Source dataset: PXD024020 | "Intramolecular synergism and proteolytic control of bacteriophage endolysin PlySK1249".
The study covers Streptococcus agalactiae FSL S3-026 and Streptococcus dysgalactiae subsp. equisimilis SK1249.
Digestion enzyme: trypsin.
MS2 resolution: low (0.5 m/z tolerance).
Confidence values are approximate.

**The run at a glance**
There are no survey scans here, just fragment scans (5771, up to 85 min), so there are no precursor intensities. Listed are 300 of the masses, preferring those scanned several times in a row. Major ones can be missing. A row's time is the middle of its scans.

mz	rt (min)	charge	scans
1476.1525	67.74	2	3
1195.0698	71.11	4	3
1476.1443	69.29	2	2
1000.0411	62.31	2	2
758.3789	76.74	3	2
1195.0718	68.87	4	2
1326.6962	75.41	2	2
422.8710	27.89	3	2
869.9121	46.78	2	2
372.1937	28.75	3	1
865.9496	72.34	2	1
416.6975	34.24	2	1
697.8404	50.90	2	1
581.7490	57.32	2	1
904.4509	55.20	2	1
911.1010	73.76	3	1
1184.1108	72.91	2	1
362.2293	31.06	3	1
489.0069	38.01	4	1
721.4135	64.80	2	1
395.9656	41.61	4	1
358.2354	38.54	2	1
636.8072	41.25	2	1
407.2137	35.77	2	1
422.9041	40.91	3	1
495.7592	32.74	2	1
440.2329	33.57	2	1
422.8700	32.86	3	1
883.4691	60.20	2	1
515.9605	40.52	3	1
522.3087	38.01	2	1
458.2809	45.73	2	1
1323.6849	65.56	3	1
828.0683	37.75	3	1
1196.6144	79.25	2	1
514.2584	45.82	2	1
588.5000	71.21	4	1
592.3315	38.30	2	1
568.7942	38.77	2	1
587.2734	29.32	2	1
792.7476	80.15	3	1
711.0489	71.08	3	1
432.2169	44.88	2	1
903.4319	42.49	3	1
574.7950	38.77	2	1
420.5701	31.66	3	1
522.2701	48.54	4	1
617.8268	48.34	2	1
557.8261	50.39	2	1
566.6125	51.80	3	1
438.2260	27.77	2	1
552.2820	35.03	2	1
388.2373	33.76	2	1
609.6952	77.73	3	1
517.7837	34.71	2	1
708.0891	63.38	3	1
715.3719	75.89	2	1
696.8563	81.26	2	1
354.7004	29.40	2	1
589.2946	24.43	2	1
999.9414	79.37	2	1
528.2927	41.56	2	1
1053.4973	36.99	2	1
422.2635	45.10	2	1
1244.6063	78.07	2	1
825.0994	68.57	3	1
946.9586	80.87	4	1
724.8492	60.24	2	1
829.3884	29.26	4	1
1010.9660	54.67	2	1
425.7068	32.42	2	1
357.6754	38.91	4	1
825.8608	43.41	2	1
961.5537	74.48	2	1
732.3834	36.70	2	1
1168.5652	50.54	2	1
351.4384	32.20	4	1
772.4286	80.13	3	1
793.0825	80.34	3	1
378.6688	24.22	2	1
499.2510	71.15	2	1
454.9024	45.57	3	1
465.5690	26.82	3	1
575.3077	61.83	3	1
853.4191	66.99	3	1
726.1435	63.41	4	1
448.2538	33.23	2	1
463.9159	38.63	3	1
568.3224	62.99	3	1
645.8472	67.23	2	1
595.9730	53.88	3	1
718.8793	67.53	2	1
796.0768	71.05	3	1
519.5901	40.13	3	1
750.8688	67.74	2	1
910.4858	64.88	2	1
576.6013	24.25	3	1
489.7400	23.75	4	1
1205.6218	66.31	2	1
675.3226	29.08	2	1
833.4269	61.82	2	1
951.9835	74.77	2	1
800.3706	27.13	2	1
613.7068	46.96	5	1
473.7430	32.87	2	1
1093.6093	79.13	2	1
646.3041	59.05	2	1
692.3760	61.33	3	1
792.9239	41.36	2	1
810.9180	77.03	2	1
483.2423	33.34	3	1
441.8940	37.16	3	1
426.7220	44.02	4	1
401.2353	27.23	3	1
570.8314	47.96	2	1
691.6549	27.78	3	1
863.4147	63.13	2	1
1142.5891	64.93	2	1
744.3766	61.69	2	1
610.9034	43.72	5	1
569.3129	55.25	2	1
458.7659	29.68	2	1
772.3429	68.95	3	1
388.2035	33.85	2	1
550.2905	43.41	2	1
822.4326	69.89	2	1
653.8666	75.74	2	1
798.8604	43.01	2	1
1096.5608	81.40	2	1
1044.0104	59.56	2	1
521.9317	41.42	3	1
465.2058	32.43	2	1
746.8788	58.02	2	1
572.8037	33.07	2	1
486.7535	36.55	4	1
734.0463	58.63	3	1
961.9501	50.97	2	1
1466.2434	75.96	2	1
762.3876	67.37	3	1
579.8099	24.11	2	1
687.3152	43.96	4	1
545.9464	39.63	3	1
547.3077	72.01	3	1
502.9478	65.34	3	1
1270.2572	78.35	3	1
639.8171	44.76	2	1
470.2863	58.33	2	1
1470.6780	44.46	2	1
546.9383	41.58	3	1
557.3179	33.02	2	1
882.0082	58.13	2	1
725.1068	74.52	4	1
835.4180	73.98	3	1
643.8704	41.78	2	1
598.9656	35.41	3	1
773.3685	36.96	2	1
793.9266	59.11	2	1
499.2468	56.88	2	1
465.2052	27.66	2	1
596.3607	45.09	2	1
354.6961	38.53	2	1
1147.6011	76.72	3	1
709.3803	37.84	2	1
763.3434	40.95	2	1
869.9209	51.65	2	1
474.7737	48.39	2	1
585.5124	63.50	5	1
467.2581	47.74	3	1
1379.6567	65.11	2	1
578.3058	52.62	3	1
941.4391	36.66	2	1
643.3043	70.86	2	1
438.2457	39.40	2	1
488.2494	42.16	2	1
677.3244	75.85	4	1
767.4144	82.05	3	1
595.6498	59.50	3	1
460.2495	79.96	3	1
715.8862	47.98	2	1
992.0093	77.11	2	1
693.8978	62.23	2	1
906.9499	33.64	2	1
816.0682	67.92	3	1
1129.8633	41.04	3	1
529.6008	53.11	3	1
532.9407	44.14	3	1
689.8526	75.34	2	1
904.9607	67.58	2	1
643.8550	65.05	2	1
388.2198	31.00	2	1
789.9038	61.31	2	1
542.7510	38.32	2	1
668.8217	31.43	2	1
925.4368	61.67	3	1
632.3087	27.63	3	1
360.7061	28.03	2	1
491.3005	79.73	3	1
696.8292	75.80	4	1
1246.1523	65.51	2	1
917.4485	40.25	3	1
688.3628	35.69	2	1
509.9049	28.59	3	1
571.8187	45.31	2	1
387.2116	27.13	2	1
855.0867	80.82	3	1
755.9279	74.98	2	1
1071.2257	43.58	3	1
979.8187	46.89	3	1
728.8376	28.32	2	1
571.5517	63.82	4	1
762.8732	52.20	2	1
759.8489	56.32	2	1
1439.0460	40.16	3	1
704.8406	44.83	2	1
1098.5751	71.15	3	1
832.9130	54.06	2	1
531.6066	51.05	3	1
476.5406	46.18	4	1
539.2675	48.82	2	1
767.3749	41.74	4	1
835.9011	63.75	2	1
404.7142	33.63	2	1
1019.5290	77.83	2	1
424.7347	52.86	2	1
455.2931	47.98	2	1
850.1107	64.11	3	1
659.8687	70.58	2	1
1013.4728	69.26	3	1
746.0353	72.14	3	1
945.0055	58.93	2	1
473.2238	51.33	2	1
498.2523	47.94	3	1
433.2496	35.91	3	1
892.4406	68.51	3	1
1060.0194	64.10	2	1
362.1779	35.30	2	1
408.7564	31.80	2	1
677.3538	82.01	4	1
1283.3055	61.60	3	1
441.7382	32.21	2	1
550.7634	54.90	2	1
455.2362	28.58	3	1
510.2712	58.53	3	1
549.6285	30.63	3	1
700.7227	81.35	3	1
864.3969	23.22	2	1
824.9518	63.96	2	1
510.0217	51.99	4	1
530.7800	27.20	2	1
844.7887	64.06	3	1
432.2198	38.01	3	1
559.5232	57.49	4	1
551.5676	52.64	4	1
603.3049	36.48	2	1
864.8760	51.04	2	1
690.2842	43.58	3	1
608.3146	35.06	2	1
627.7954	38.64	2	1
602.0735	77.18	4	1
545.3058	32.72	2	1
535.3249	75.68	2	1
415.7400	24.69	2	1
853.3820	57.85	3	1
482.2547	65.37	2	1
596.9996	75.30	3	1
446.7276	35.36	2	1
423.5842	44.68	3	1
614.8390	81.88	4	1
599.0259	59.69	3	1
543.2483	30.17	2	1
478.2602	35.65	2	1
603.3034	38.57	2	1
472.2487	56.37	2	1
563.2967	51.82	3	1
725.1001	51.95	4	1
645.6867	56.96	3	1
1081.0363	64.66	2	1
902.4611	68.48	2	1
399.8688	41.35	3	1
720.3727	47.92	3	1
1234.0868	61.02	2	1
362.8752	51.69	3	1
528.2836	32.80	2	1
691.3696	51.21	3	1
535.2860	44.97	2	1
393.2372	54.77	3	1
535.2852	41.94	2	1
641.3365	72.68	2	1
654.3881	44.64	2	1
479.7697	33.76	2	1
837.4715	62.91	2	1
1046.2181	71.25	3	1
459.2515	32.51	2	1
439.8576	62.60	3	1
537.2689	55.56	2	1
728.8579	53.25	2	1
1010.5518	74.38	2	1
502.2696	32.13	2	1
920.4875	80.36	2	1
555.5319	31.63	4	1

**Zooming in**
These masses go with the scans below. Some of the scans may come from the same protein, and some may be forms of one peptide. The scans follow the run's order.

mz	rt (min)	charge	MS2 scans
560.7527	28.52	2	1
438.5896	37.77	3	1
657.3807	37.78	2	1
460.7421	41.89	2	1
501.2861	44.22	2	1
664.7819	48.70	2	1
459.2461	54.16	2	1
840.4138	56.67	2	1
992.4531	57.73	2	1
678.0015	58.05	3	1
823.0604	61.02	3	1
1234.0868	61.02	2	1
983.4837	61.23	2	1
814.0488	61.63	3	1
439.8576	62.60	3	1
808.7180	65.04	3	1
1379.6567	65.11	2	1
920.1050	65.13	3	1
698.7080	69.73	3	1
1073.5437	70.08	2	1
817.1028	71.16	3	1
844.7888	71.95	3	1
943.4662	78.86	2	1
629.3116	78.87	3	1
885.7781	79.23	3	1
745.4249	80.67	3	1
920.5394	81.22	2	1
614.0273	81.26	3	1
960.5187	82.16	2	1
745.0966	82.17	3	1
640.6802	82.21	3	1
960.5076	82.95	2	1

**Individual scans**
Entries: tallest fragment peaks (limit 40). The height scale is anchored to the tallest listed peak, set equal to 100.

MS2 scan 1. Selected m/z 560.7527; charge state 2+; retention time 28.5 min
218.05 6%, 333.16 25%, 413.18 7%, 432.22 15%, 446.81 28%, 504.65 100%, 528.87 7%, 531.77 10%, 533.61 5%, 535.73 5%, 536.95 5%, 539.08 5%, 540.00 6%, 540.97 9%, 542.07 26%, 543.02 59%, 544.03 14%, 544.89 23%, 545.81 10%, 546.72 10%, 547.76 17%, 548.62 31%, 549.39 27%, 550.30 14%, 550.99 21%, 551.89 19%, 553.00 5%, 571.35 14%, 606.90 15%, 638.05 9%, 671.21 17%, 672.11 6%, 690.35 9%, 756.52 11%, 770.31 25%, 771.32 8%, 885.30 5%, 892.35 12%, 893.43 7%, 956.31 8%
Candidates, best first:
* EVSDEEVDAK | 99%
Source protein: Trigger factor (tig, Q8E292)
Labelled peaks: 218.05 y2, 333.16 y3, 413.18 b4-18, 432.22 y4, 446.81 y8^2+, 542.07 b5-18, 671.21 b6-18, 672.11 b6-18 isotope, 690.35 y6, 770.31 b7-18, 771.32 b7-18 isotope, 885.30 b8-18, 892.35 y8, 893.43 y8 isotope, 956.31 b9-18

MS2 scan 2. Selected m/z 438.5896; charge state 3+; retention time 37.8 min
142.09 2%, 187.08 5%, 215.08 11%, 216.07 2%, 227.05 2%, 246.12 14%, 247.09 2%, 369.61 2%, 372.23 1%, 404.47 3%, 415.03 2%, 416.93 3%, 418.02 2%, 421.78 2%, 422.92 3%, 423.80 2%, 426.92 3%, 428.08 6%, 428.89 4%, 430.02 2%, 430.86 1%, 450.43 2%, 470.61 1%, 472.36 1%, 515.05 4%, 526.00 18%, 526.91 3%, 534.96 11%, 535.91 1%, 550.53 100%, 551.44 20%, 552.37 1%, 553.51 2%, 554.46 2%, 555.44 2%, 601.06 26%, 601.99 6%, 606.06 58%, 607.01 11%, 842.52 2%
Candidates, best first:
* LTAEVVTKPEVK | 90%
Source protein: Trigger factor (tig, Q8E292)
Labelled peaks: 187.08 a2, 215.08 b2, 246.12 y2, 515.05 y9^2+, 526.00 b10-18^2+, 534.96 b10^2+, 550.53 y10^2+, 601.06 y11^2+, 842.52 b8

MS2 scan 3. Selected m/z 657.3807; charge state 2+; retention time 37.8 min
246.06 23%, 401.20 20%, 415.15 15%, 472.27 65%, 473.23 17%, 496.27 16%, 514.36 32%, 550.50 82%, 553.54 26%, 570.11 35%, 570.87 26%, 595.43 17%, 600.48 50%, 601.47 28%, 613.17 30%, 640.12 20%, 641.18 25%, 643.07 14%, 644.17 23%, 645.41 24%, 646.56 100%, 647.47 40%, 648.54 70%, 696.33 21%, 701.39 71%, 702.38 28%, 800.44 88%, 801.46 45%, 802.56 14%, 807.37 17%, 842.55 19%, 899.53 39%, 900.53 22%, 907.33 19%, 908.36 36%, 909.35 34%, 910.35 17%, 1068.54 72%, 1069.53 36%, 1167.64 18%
Same neutral mass as scan 2, in a different charge state and at about the same time. Recurring here: scan 2's b8, y2 and y10^2+.
Candidates, best first:
* LTAEVVTKPEVK | 90%
Source protein: Trigger factor (tig, Q8E292)
Labelled peaks: 246.06 y2, 401.20 y7^2+, 415.15 b4, 472.27 y4, 473.23 y4 isotope, 496.27 b5-18, 514.36 b5, 550.50 y10^2+, 600.48 y5, 648.54 parent-18^2+, 696.33 b7-18, 701.39 y6, 702.38 y6 isotope, 800.44 y7, 801.46 y7 isotope, 842.55 b8, 899.53 y8, 900.53 y8 isotope, 1068.54 b10, 1069.53 b10 isotope, 1167.64 b11

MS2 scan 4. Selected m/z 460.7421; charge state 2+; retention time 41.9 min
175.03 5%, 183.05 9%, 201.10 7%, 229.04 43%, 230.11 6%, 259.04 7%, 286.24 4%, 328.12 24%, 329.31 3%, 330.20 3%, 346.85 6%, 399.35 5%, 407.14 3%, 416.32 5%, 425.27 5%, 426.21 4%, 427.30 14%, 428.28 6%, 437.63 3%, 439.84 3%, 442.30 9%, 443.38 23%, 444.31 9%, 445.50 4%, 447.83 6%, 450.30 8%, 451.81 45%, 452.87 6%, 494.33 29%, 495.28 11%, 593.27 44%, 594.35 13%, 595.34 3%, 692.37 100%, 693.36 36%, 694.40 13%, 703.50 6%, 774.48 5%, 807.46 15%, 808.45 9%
Candidates, best first:
* IDVVSMEK | 99%
Source protein: Trigger factor (tig, Q8E292)
Labelled peaks: 201.10 a2, 229.04 b2, 259.04 y2-17, 328.12 b3, 346.85 y6^2+, 399.35 a4, 407.14 y3, 427.30 b4, 428.28 b4 isotope, 451.81 parent-18^2+, 494.33 y4, 495.28 y4 isotope, 593.27 y5, 594.35 y5 isotope, 692.37 y6, 693.36 y6 isotope, 774.48 b7, 807.46 y7, 808.45 y7 isotope

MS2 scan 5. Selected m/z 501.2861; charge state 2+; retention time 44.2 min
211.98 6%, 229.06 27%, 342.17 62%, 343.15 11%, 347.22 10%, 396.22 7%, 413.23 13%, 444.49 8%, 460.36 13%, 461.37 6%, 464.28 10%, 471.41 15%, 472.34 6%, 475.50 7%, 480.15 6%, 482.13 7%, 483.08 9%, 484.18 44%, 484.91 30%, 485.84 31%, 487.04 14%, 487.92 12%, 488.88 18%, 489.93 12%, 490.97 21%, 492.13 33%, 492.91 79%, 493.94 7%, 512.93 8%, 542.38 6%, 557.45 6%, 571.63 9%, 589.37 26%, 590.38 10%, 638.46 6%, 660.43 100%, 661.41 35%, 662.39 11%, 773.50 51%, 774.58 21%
Candidates, best first:
* NNLAELTVK | 99%
Source protein: Trigger factor (tig, Q8E292)
Labelled peaks: 211.98 b2-17, 229.06 b2, 342.17 b3, 347.22 y3, 396.22 b4-17, 413.23 b4, 444.49 y8^2+, 460.36 y4, 492.13 parent-18^2+, 542.38 b5, 589.37 y5, 590.38 y5 isotope, 638.46 b6-17, 660.43 y6, 661.41 y6 isotope, 773.50 y7, 774.58 y7 isotope

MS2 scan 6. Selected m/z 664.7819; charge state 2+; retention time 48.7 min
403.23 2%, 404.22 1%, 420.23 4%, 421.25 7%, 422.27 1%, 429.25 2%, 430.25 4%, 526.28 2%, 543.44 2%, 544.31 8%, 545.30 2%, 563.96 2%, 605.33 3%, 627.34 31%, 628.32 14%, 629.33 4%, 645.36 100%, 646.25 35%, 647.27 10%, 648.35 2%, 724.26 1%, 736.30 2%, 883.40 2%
Candidates, best first:
* AMNEFMGNMQR | 90%
Source protein: Trigger factor (tig, Q8E292)
Labelled peaks: 605.33 y5, 724.26 b6, 736.30 y6

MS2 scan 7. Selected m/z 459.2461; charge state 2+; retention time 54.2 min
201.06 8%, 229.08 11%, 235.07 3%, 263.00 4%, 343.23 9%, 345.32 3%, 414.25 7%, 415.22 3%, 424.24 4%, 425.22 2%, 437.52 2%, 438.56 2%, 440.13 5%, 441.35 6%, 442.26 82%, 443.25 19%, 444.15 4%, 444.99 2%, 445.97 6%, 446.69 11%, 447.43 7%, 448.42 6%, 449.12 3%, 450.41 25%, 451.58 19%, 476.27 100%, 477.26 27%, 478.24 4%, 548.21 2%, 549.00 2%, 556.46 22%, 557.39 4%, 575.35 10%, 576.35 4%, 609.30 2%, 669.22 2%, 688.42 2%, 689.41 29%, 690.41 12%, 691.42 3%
Candidates, best first:
* DLNVPGFR | 90%
Source protein: Trigger factor (tig, Q8E292)
Labelled peaks: 201.06 a2, 229.08 b2, 343.23 b3, 345.32 y6^2+, 414.25 a4, 424.24 b4-18, 442.26 b4, 443.25 b4 isotope, 450.41 parent-18^2+, 476.27 y4, 477.26 y4 isotope, 575.35 y5, 576.35 y5 isotope, 689.41 y6, 690.41 y6 isotope

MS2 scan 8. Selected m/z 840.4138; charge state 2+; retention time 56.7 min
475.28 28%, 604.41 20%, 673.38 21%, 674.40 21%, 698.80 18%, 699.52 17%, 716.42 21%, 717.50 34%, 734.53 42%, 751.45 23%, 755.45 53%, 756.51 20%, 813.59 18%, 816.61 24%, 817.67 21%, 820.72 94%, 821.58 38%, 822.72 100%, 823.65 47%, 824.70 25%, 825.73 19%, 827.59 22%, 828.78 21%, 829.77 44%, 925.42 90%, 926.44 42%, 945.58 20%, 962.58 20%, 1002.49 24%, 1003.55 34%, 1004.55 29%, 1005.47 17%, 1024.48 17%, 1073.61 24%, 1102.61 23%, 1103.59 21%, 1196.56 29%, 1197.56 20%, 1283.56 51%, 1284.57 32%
Candidates, best first:
* VIAISGDVSSFEDANR | 99%
Source protein: 3-oxoacyl-[acyl-carrier-protein] reductase (fabG, X5KF26)
Labelled peaks: 475.28 y4, 604.41 y5, 698.80 y13^2+, 734.53 y14^2+, 751.45 y6, 755.45 b8, 756.51 b8 isotope, 925.42 y8, 926.44 y8 isotope, 1024.48 y9, 1196.56 y11, 1197.56 y11 isotope, 1283.56 y12, 1284.57 y12 isotope

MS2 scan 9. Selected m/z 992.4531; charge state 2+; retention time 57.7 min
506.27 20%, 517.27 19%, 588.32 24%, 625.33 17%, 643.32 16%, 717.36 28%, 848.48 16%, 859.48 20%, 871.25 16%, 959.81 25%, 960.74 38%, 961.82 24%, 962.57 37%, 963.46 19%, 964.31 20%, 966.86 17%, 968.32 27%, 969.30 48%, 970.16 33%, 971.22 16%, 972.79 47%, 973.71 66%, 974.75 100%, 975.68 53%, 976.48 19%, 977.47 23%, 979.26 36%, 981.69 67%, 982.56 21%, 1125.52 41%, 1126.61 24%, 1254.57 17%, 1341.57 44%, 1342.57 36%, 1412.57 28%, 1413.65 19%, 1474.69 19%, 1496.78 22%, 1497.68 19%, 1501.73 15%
Candidates, best first:
* EITDLASEYNMEADQVR | 99%
Source protein: Trigger factor (tig, Q8E292)
Labelled peaks: 517.27 y4, 588.32 y5, 625.33 b6-18, 643.32 b6, 717.36 y6, 848.48 y7, 859.48 b8, 962.57 y8, 963.46 y8 isotope, 1125.52 y9, 1126.61 y9 isotope, 1254.57 y10, 1341.57 y11, 1342.57 y11 isotope, 1412.57 y12, 1413.65 y12 isotope

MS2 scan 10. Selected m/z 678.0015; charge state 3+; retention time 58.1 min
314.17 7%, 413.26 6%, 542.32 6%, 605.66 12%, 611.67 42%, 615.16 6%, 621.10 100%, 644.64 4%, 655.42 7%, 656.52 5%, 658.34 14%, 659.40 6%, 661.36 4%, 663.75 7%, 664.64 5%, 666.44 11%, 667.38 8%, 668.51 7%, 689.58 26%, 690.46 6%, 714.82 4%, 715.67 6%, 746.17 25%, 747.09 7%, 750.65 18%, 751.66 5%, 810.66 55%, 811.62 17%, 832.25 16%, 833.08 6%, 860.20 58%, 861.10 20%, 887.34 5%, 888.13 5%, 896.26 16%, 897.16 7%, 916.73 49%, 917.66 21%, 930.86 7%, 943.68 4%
Candidates, best first:
* AEIVELPEEMVHDEVHR | 99%
Source protein: Trigger factor (tig, Q8E292)
Labelled peaks: 314.17 b3, 413.26 b4, 542.32 b5, 611.67 y15^3+, 621.10 b11^2+, 689.58 y11^2+ or b12^2+, 746.17 y12^2+, 810.66 y13^2+, 860.20 y14^2+, 916.73 y15^2+

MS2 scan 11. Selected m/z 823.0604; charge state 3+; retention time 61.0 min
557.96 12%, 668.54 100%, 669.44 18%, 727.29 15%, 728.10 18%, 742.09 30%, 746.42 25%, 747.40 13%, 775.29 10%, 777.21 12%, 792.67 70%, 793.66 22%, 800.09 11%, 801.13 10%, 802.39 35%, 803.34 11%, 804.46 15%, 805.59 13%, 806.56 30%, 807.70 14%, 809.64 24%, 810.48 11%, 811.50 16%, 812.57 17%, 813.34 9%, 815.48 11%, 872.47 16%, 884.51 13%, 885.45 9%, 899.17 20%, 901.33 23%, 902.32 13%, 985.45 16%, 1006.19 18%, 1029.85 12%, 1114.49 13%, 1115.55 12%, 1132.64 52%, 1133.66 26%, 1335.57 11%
Candidates, best first:
* AGQTVDVNVTFPEDYQAEDLAGK | 60%
Source protein: Trigger factor (tig, Q8E292), if the peptide is right
Labelled peaks: 557.96 b11-18^2+, 668.54 y12^2+, 742.09 y13^2+, 792.67 y14^2+, 884.51 b9, 885.45 b9 isotope, 899.17 y16^2+, 985.45 b10, 1006.19 y18^2+, 1132.64 b11 or b21^2+, 1335.57 y12

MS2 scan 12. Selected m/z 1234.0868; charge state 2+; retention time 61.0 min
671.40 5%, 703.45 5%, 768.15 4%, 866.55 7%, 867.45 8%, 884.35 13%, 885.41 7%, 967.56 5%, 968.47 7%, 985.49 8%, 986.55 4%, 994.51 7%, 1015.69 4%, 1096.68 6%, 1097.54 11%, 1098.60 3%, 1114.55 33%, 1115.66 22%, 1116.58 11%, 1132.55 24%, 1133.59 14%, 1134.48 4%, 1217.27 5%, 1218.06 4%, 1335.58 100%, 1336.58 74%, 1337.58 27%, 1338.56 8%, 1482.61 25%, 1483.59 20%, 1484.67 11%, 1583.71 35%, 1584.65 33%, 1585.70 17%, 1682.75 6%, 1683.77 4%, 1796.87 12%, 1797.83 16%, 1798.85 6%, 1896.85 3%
Candidates, best first:
* AGQTVDVNVTFPEDYQAEDLAGK | 90%
Source protein: Trigger factor (tig, Q8E292)
Labelled peaks: 671.40 b7, 703.45 y7, 866.55 b9-18, 867.45 b9-17, 884.35 b9, 885.41 b9 isotope, 967.56 b10-18, 968.47 b10-17, 985.49 b10, 986.55 b10 isotope, 994.51 y9, 1114.55 b11-18, 1115.66 b11-18 isotope, 1132.55 b11, 1133.59 b11 isotope, 1335.58 y12, 1336.58 y12 isotope, 1482.61 y13, 1483.59 y13 isotope, 1583.71 y14, 1584.65 y14 isotope, 1682.75 y15, 1683.77 y15 isotope, 1796.87 y16, 1797.83 y16 isotope

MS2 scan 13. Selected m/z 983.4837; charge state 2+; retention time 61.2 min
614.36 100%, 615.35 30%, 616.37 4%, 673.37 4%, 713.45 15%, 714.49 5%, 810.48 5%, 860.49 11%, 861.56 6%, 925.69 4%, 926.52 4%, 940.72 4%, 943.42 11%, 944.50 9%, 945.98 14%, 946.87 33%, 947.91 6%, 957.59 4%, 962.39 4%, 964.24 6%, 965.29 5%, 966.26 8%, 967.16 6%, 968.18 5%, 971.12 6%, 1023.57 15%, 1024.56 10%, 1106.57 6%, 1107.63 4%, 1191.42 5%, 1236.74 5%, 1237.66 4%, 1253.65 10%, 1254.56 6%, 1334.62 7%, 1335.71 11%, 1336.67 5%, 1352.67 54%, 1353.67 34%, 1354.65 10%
Candidates, best first:
* EVVDASENVYFVPINDR | 90%
Source protein: GDSL family lipase/acylhydrolase (NCTC8181_00404, A0A0T9K3A4)
Labelled peaks: 614.36 y5, 615.35 y5 isotope, 713.45 y6, 714.49 y6 isotope, 860.49 y7, 861.56 y7 isotope, 943.42 b9, 1023.57 y8, 1024.56 y8 isotope, 1106.57 b10, 1107.63 b10 isotope, 1236.74 y10, 1237.66 y10 isotope, 1253.65 b11, 1254.56 b11 isotope, 1334.62 b12-18, 1335.71 b12-17, 1336.67 b12-17 isotope, 1352.67 b12, 1353.67 b12 isotope

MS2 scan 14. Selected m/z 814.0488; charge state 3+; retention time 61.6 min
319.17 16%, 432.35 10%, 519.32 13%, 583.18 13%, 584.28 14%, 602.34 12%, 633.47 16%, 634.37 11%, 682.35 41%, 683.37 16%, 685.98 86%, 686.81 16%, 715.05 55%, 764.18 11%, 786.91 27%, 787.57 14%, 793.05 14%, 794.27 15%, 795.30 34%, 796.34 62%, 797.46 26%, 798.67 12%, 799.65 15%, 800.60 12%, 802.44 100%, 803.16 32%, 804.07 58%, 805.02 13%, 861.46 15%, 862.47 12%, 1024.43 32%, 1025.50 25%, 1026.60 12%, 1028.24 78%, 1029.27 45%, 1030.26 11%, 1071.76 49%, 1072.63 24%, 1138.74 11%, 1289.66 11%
Candidates, best first:
* QGISPEM(ox)YFQLTGTTEEDLHK | 60%
Source protein: Trigger factor (tig, Q8E292), if the peptide is right
Labelled peaks: 584.28 a6, 685.98 y17^3+, 715.05 y18^3+, 1028.24 y17^2+, 1071.76 y18^2+, 1138.74 b20-18^2+

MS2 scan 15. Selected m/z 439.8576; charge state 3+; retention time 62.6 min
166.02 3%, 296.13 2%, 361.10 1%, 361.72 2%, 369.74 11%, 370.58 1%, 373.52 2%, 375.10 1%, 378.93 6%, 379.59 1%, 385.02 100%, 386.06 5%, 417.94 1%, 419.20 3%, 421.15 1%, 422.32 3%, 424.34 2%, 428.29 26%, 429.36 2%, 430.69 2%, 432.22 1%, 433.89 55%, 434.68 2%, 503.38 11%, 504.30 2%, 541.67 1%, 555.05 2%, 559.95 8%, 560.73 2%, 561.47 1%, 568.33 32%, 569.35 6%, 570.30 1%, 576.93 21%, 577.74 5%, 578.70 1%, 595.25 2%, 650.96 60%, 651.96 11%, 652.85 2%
Candidates, best first: unidentified

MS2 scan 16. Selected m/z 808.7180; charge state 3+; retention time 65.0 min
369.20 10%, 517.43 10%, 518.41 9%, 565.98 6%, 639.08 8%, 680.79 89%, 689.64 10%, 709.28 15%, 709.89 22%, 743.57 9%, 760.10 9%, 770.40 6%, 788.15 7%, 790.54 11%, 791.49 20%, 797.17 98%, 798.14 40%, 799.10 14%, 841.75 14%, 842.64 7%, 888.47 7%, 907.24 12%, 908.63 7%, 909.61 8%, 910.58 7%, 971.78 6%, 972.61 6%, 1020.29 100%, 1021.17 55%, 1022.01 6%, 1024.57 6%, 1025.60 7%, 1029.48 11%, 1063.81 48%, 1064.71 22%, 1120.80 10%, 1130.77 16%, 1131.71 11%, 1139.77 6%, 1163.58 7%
Candidates, best first:
* QGISPEMYFQLTGTTEEDLHK | 99%
Source protein: Trigger factor (tig, Q8E292)
Labelled peaks: 565.98 y10^2+, 639.08 b11-18^2+, 680.79 y17^3+, 689.64 b12-18^2+, 743.57 b7, 760.10 y13^2+, 770.40 y6, 841.75 y14^2+, 888.47 b8-18, 907.24 y15^2+, 971.78 y16^2+, 1020.29 y17^2+, 1025.60 a9, 1029.48 y9, 1063.81 y18^2+, 1130.77 y10, 1131.71 y10 isotope

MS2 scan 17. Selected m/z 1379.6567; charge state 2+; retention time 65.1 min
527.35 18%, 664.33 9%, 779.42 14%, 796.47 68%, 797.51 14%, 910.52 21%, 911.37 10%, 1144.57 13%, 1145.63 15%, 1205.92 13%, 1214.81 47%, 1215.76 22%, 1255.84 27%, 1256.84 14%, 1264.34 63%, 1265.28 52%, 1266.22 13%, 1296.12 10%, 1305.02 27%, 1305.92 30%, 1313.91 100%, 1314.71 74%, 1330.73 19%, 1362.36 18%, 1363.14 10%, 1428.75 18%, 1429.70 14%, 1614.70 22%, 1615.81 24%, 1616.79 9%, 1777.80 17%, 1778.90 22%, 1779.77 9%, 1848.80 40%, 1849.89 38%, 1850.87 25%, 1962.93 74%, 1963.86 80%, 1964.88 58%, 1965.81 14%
Candidates, best first:
* LQELNPGHMTSGYWYANPGDPVVVN | 90%
Source protein: LysM domain-containing protein (AX245_08105, A0A0E1EIP0)
Labelled peaks: 527.35 y5, 779.42 y8-17, 796.47 y8, 797.51 y8 isotope, 910.52 y9, 911.37 y9 isotope, 1144.57 y11, 1214.81 b22^2+, 1264.34 b23^2+, 1313.91 b24^2+, 1330.73 y12, 1428.75 b13, 1429.70 b13 isotope, 1614.70 b14, 1615.81 b14 isotope, 1777.80 b15, 1778.90 b15 isotope, 1848.80 b16, 1849.89 b16 isotope, 1962.93 b17, 1963.86 b17 isotope

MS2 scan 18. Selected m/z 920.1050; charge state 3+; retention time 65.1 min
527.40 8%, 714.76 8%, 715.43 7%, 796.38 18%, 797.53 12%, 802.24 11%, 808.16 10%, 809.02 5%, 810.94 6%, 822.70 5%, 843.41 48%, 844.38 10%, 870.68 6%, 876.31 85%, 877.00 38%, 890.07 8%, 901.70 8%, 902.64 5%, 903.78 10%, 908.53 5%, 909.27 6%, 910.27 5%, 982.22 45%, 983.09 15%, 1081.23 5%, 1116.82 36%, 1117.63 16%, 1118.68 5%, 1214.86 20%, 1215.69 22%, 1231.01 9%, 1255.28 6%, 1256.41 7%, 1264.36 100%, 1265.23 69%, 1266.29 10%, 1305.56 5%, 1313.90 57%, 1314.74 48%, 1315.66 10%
The same neutral mass as scan 17, at another charge and at about the same time. Shared peaks include that scan's b22^2+, b23^2+, b24^2+, y5 and y8.
Candidates, best first:
* LQELNPGHMTSGYWYANPGDPVVVN | 90%
Source protein: LysM domain-containing protein (AX245_08105, A0A0E1EIP0)
Labelled peaks: 527.40 y5, 714.76 b13^2+, 796.38 y8, 808.16 b14^2+, 982.22 b17^2+, 1081.23 y20^2+, 1116.82 b20^2+, 1214.86 b22^2+, 1255.28 b23-18^2+, 1264.36 b23^2+, 1313.90 b24^2+

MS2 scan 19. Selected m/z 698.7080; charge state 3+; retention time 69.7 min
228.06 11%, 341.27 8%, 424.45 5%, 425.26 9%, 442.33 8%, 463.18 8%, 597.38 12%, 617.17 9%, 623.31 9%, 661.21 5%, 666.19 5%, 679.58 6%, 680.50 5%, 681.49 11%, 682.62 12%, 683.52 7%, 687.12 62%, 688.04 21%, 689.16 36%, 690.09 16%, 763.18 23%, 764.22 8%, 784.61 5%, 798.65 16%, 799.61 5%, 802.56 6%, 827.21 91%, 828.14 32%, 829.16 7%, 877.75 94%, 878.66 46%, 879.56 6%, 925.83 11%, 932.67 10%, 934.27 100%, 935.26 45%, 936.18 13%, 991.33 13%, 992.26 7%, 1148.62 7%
Candidates, best first:
* INLTGAFNMTQSVLKPMTK | 90%
Source protein: 3-oxoacyl-[acyl-carrier-protein] reductase (fabG, X5KF26)
Labelled peaks: 228.06 b2, 341.27 b3, 424.45 b4-18, 425.26 b4-17, 442.33 b4, 617.17 y17-18^3+, 623.31 y17^3+ or y11-18^2+, 661.21 y18^3+, 689.16 b13^2+ or y12^2+, 763.18 y13^2+, 798.65 y14^2+, 827.21 y15^2+, 877.75 y16^2+, 934.27 y17^2+, 991.33 y18^2+

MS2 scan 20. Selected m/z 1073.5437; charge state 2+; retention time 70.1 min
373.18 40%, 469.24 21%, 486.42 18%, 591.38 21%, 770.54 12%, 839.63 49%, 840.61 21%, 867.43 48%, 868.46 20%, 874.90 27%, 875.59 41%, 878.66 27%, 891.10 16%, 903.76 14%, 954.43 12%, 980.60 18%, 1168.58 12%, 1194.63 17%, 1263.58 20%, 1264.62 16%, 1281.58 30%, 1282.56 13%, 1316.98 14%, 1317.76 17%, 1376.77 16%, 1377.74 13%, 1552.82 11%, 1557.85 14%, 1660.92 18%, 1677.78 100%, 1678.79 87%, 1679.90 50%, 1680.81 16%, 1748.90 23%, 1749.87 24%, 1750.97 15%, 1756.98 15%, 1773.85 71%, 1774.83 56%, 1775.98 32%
Candidates, best first:
* VNAIAPGFIESDMTDVIPEK | 90%
Source protein: 3-oxoacyl-[acyl-carrier-protein] reductase (fabG, X5KF26)
Labelled peaks: 373.18 y3, 469.24 b5, 486.42 y4, 770.54 b8, 839.63 y15^2+, 874.90 y16^2+, 1263.58 y11, 1264.62 y11 isotope, 1376.77 y12, 1377.74 y12 isotope, 1660.92 b16, 1677.78 y15, 1678.79 y15 isotope, 1748.90 y16, 1749.87 y16 isotope, 1773.85 b17, 1774.83 b17 isotope

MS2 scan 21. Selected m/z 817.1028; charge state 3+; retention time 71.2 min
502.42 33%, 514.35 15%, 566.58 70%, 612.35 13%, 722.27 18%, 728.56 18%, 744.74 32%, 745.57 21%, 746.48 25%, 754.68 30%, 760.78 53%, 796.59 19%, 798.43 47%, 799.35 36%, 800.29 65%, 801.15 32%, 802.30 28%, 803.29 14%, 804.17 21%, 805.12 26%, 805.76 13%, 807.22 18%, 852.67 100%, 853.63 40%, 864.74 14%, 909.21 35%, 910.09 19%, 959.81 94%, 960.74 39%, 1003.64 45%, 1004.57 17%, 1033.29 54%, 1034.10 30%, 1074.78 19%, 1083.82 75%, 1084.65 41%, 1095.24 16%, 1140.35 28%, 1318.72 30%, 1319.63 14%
Candidates, best first:
* GIITFTISQDEIKPALDQAFNK | 99%
Source protein: Trigger factor (tig, Q8E292)
Labelled peaks: 502.42 y9^2+, 514.35 b5-18, 566.58 y10^2+, 722.27 y6, 728.56 b7-18, 744.74 y13^2+, 746.48 b7, 760.78 y20^3+, 798.43 y21^3+, 852.67 y15^2+, 864.74 b16^2+, 909.21 y16^2+, 959.81 y17^2+, 1003.64 y9, 1004.57 y9 isotope, 1033.29 y18^2+, 1074.78 y19-18^2+, 1083.82 y19^2+, 1095.24 b20^2+, 1140.35 y20^2+, 1318.72 b12, 1319.63 b12 isotope

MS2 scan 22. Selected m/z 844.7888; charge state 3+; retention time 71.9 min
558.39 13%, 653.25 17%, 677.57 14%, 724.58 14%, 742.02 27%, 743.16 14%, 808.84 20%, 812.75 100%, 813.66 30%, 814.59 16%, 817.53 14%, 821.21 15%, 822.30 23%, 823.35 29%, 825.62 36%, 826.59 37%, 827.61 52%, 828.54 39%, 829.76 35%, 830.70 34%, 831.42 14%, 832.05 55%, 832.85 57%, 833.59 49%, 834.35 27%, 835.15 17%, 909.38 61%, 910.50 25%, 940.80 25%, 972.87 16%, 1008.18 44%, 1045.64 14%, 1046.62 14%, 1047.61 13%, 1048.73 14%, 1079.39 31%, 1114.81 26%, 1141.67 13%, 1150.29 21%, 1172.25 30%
Candidates, best first:
* QGAIINISSVVGLTGNVGQANYAASK | 60%
Source protein: 3-oxoacyl-[acyl-carrier-protein] reductase (fabG, X5KF26), if the peptide is right
Labelled peaks: 653.25 y6, 677.57 b14^2+, 812.75 b17^2+, 832.05 b18-18^2+, 909.38 y9, 910.50 y9 isotope, 940.80 b20^2+, 1008.18 y10, 1079.39 b22^2+, 1114.81 b23^2+, 1150.29 b24^2+

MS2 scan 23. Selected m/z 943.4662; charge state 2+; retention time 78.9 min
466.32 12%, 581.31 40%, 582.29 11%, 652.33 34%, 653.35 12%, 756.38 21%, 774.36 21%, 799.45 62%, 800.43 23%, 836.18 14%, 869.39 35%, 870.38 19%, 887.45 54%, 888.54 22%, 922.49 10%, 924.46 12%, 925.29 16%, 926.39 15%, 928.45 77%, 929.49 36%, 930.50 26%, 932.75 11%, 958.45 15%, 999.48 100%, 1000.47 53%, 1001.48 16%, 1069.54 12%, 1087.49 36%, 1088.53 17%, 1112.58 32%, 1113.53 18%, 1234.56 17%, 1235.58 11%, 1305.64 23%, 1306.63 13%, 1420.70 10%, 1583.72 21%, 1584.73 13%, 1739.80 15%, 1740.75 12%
Candidates, best first:
* SEISEDLIAEFADYGVK | 90%
Source protein: 3-oxoacyl-[acyl-carrier-protein] reductase (fabG, X5KF26)
Labelled peaks: 466.32 y4, 581.31 y5, 582.29 y5 isotope, 652.33 y6, 653.35 y6 isotope, 756.38 b7-18, 774.36 b7, 799.45 y7, 800.43 y7 isotope, 869.39 b8-18, 870.38 b8-18 isotope, 887.45 b8, 888.54 b8 isotope, 928.45 y8, 929.49 y8 isotope, 958.45 b9, 999.48 y9, 1000.47 y9 isotope, 1069.54 b10-18, 1087.49 b10, 1088.53 b10 isotope, 1112.58 y10, 1113.53 y10 isotope, 1234.56 b11, 1235.58 b11 isotope, 1305.64 b12, 1306.63 b12 isotope, 1420.70 b13, 1583.72 b14, 1584.73 b14 isotope, 1739.80 b16, 1740.75 b16 isotope

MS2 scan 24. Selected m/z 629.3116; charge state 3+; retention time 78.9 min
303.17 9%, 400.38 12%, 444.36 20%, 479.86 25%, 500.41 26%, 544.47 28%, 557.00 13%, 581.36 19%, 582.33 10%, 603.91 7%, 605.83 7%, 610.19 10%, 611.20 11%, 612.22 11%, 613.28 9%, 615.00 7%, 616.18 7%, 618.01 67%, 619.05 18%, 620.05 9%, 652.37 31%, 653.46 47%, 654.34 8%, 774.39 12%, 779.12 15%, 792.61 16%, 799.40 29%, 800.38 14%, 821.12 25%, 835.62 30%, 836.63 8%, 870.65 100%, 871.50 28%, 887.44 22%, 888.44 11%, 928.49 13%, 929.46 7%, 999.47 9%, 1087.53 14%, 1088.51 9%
Same neutral mass as scan 23, at another charge and at about the same time. Recurring here: that scan's b7, b8, b10, y5, y6, y7, y8 and y9.
Candidates, best first:
* SEISEDLIAEFADYGVK | 99%
Source protein: 3-oxoacyl-[acyl-carrier-protein] reductase (fabG, X5KF26)
Labelled peaks: 303.17 y3, 400.38 y7^2+, 444.36 b8^2+, 479.86 b9^2+, 500.41 y9^2+, 544.47 b10^2+, 557.00 y10^2+, 581.36 y5, 582.33 y5 isotope, 618.01 b11^2+, 652.37 y6, 653.46 b12^2+, 774.39 b7, 779.12 y14^2+, 792.61 b14^2+, 799.40 y7, 800.38 y7 isotope, 821.12 b15^2+, 835.62 y15^2+, 870.65 b16^2+, 887.44 b8, 888.44 b8 isotope, 928.49 y8, 929.46 y8 isotope, 999.47 y9, 1087.53 b10, 1088.51 b10 isotope

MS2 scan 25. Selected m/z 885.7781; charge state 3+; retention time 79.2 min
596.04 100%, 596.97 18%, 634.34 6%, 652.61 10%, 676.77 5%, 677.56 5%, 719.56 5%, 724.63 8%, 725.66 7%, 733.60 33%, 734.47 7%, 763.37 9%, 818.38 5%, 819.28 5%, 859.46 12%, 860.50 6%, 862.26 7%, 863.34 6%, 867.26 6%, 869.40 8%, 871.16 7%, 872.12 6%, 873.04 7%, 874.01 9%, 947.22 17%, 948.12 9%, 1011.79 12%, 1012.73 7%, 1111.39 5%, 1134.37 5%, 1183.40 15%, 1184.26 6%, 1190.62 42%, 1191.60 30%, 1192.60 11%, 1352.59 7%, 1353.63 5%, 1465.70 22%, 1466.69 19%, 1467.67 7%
Candidates, best first:
* GDNFSLELGSGQFIPGFEEQLVGSK | 90%
Source protein: Trigger factor (tig, Q8E292)
Labelled peaks: 596.04 y11^2+, 634.34 b6, 652.61 y12^2+, 676.77 b13^2+, 733.60 b14^2+, 763.37 b7, 818.38 y15^2+, 859.46 b8-17, 860.50 b8-17 isotope, 862.26 y16^2+, 947.22 y18^2+, 1011.79 y19^2+, 1183.40 b22^2+, 1190.62 y11, 1191.60 y11 isotope, 1352.59 b13, 1353.63 b13 isotope, 1465.70 b14, 1466.69 b14 isotope

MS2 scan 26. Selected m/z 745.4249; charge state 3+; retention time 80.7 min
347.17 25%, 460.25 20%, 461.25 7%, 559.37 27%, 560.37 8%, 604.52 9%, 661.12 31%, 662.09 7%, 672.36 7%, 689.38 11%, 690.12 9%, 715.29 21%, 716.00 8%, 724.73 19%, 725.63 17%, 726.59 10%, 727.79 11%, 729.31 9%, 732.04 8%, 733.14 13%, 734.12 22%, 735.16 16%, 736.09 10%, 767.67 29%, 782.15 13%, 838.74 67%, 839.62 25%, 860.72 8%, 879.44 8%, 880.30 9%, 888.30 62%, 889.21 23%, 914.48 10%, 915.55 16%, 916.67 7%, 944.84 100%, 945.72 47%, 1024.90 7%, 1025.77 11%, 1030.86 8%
Candidates, best first: no reliable match

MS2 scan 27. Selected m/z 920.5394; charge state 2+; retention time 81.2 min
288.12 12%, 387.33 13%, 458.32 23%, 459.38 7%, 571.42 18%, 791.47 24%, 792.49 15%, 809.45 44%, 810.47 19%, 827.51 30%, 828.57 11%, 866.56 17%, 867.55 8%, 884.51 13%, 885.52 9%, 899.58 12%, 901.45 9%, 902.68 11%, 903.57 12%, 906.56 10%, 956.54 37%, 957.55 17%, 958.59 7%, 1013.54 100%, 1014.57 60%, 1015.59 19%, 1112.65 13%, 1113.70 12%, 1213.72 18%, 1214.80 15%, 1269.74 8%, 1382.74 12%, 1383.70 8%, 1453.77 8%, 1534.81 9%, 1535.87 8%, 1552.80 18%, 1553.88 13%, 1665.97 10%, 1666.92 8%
Candidates, best first:
* ADLLTLTVGGNDVLAVIR | 90%
Source protein: GDSL family lipase/acylhydrolase (NCTC8181_00404, A0A0T9K3A4)
Labelled peaks: 288.12 y2, 387.33 y3, 458.32 y4, 459.38 y4 isotope, 571.42 y5, 809.45 b8-18, 810.47 b8-18 isotope, 827.51 b8, 828.57 b8 isotope, 866.56 b9-18, 867.55 b9-18 isotope, 884.51 b9, 885.52 b9 isotope, 899.58 y8, 956.54 y9, 957.55 y9 isotope, 1013.54 y10, 1014.57 y10 isotope, 1112.65 y11, 1213.72 y12, 1214.80 y12 isotope, 1269.74 b13, 1382.74 b14, 1383.70 b14 isotope, 1453.77 b15, 1534.81 b16-18, 1552.80 b16, 1553.88 b16 isotope, 1665.97 b17, 1666.92 b17 isotope

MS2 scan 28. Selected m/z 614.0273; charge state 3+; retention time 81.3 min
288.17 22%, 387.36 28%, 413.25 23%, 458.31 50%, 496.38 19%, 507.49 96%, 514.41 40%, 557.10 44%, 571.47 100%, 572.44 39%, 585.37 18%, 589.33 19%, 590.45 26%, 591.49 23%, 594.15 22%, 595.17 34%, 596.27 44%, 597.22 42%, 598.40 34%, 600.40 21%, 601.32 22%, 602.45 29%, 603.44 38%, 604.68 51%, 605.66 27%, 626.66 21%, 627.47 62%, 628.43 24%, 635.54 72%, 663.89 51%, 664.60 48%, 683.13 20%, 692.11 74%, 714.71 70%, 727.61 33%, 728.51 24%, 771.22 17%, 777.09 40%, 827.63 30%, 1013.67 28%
The same neutral mass as scan 27, in a different charge state and at about the same time. The peaks in common include that scan's y2, y3, y4, y5 and y10.
Candidates, best first:
* ADLLTLTVGGNDVLAVIR | 99%
Source protein: GDSL family lipase/acylhydrolase (NCTC8181_00404, A0A0T9K3A4)
Labelled peaks: 288.17 y2, 387.36 y3, 413.25 b4, 458.31 y4, 496.38 b5-18, 507.49 y10^2+, 514.41 b5, 557.10 y11^2+, 571.47 y5, 572.44 y5 isotope, 626.66 b13-18^2+, 627.47 b6, 628.43 b6 isotope, 635.54 b13^2+, 663.89 y13^2+, 683.13 b14-18^2+, 692.11 b14^2+, 714.71 y14^2+, 727.61 b15^2+, 771.22 y15^2+, 777.09 b16^2+, 827.63 y16^2+ or b8, 1013.67 y10

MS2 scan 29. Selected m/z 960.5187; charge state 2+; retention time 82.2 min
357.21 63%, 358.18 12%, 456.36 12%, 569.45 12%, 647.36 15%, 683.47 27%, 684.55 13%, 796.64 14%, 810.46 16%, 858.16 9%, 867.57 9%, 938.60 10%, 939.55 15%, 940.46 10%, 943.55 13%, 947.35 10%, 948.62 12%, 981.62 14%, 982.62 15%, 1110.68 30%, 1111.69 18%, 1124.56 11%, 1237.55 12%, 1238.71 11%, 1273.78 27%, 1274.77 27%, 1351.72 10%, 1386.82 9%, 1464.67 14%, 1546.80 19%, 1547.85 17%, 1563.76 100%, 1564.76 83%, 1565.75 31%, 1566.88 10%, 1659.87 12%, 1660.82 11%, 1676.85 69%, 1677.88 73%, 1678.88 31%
Candidates, best first:
* FGEEALYENALNLVLPK | 90%
Source protein: Trigger factor (tig, Q8E292)
Labelled peaks: 357.21 y3, 358.18 y3 isotope, 456.36 y4, 569.45 y5, 647.36 b6, 683.47 y6, 684.55 y6 isotope, 796.64 y7, 810.46 b7, 867.57 y8, 939.55 b8, 940.46 b8 isotope, 981.62 y9, 1110.68 y10, 1111.69 y10 isotope, 1124.56 b10, 1237.55 b11, 1238.71 b11 isotope, 1273.78 y11, 1274.77 y11 isotope, 1351.72 b12, 1386.82 y12, 1464.67 b13, 1546.80 b14-17, 1547.85 b14-17 isotope, 1563.76 b14, 1564.76 b14 isotope, 1659.87 b15-17, 1660.82 b15-17 isotope, 1676.85 b15, 1677.88 b15 isotope

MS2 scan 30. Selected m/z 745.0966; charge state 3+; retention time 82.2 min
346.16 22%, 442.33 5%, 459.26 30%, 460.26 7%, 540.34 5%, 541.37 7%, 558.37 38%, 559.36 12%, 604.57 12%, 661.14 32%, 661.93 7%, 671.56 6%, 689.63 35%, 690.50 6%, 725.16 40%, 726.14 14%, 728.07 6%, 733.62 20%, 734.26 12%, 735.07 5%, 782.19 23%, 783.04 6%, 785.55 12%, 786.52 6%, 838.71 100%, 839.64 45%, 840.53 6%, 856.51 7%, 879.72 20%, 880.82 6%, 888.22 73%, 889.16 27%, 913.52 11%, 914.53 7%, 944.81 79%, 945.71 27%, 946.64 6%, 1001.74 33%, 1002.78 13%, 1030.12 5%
Candidates, best first:
* GIGLAIAHQFAQLGANIVLNGR | 90%
Source protein: 3-oxoacyl-[acyl-carrier-protein] reductase (fabG, X5KF26)
Labelled peaks: 346.16 y3, 442.33 y4-17, 459.26 y4, 460.26 y4 isotope, 541.37 y5-17, 558.37 y5, 559.36 y5 isotope, 604.57 b12^2+, 661.14 b13^2+, 671.56 y6, 689.63 b14^2+, 725.16 b15^2+, 782.19 b16^2+, 785.55 y7, 786.52 y7 isotope, 838.71 b17^2+, 856.51 y8, 888.22 b18^2+, 913.52 y9, 914.53 y9 isotope, 944.81 b19^2+, 1001.74 b20^2+, 1030.12 b21^2+

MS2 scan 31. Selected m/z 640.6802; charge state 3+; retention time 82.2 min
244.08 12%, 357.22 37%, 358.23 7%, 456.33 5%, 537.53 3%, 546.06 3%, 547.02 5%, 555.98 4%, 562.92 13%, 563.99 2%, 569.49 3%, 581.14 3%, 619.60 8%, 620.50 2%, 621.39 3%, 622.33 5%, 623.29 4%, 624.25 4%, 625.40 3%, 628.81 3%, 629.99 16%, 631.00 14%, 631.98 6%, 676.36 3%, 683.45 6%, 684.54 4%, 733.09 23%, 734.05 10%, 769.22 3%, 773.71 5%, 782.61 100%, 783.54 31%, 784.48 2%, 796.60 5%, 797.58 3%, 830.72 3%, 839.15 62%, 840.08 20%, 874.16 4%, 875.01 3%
Same neutral mass as scan 29, in a different charge state and at about the same time. Recurring here: scan 29's y3, y4, y5, y6 and y7.
Candidates, best first:
* FGEEALYENALNLVLPK | 90%
Source protein: Trigger factor (tig, Q8E292)
Labelled peaks: 244.08 y2, 357.22 y3, 358.23 y3 isotope, 456.33 y4, 555.98 y10^2+, 562.92 b10^2+, 569.49 y5, 619.60 b11^2+, 676.36 b12^2+, 683.45 y6, 733.09 b13^2+, 782.61 b14^2+, 796.60 y7, 797.58 y7 isotope, 839.15 b15^2+

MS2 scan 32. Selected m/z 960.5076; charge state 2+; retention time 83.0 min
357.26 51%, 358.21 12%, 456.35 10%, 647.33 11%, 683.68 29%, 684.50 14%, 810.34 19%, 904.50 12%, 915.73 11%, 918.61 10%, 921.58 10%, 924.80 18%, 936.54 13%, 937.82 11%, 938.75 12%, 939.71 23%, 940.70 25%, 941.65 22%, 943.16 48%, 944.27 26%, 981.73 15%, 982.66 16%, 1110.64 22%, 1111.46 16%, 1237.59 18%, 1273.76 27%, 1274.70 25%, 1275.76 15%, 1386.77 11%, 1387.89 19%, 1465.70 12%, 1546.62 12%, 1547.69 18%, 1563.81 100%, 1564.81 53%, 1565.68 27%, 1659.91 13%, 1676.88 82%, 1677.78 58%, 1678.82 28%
The same neutral mass as scan 31, in a different charge state. Recurring here: that scan's y3, y4 and y6.
Candidates, best first:
* FGEEALYENALNLVLPK | 99%
Source protein: Trigger factor (tig, Q8E292)
Labelled peaks: 357.26 y3, 358.21 y3 isotope, 456.35 y4, 647.33 b6, 683.68 y6, 684.50 y6 isotope, 810.34 b7, 981.73 y9, 1110.64 y10, 1111.46 y10 isotope, 1237.59 b11, 1273.76 y11, 1274.70 y11 isotope, 1386.77 y12, 1563.81 b14, 1564.81 b14 isotope, 1659.91 b15-17, 1676.88 b15, 1677.78 b15 isotope

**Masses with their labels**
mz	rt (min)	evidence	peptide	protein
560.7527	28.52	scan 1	EVSDEEVDAK	tig
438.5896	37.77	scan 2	LTAEVVTKPEVK	tig
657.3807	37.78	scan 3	LTAEVVTKPEVK	tig
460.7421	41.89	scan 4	IDVVSMEK	tig
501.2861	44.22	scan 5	NNLAELTVK	tig
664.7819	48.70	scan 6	AMNEFMGNMQR	tig
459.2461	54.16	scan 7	DLNVPGFR	tig
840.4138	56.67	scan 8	VIAISGDVSSFEDANR	fabG
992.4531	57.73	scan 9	EITDLASEYNMEADQVR	tig
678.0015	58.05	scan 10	AEIVELPEEMVHDEVHR	tig
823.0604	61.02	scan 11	AGQTVDVNVTFPEDYQAEDLAGK (uncertain)	tig, if the peptide is right
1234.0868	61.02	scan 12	AGQTVDVNVTFPEDYQAEDLAGK	tig
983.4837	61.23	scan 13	EVVDASENVYFVPINDR	GDSL family lipase/acylhydrolase (A0A0T9K3A4)
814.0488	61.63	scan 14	QGISPEM(ox)YFQLTGTTEEDLHK (uncertain)	tig, if the peptide is right
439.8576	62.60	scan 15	unknown	-
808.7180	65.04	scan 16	QGISPEMYFQLTGTTEEDLHK	tig
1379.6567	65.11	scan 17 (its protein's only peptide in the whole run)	LQELNPGHMTSGYWYANPGDPVVVN	LysM domain-containing protein (A0A0E1EIP0) (rests on one peptide)
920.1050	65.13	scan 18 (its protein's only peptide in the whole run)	LQELNPGHMTSGYWYANPGDPVVVN	LysM domain-containing protein (A0A0E1EIP0) (rests on one peptide)
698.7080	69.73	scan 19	INLTGAFNMTQSVLKPMTK	fabG
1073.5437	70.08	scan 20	VNAIAPGFIESDMTDVIPEK	fabG
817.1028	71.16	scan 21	GIITFTISQDEIKPALDQAFNK	tig
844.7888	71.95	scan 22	QGAIINISSVVGLTGNVGQANYAASK (uncertain)	fabG, if the peptide is right
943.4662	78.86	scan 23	SEISEDLIAEFADYGVK	fabG
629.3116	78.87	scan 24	SEISEDLIAEFADYGVK	fabG
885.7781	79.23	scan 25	GDNFSLELGSGQFIPGFEEQLVGSK	tig
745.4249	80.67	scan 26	unknown	-
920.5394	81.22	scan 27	ADLLTLTVGGNDVLAVIR	GDSL family lipase/acylhydrolase (A0A0T9K3A4)
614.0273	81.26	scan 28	ADLLTLTVGGNDVLAVIR	GDSL family lipase/acylhydrolase (A0A0T9K3A4)
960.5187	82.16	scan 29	FGEEALYENALNLVLPK	tig
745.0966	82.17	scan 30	GIGLAIAHQFAQLGANIVLNGR	fabG
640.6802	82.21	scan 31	FGEEALYENALNLVLPK	tig
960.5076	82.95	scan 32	FGEEALYENALNLVLPK	tig

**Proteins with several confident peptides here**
- Scans 1, 2, 3, 4, 5, 6, 7, 9, 10, 12, 16, 21, 25, 29, 31 and 32: 13 peptides of Trigger factor (tig, Q8E292). These scans cover residues 13-34, 38-45, 58-74, 93-100, 106-117, 133-142, 148-156, 184-231, 300-348 and 383-399 of its 427 residues. Scans 11 and 14 may belong here too.
- Scans 8, 19, 20, 23, 24 and 30: 5 peptides of 3-oxoacyl-[acyl-carrier-protein] reductase (fabG, X5KF26). These scans cover residues 16-70, 111-129 and 178-197 of its 244 residues. Scan 22 may belong here too.
- Scans 13, 27 and 28: 2 peptides of GDSL family lipase/acylhydrolase (NCTC8181_00404, A0A0T9K3A4). These scans cover residues 124-141 and 211-227 of its 285 residues.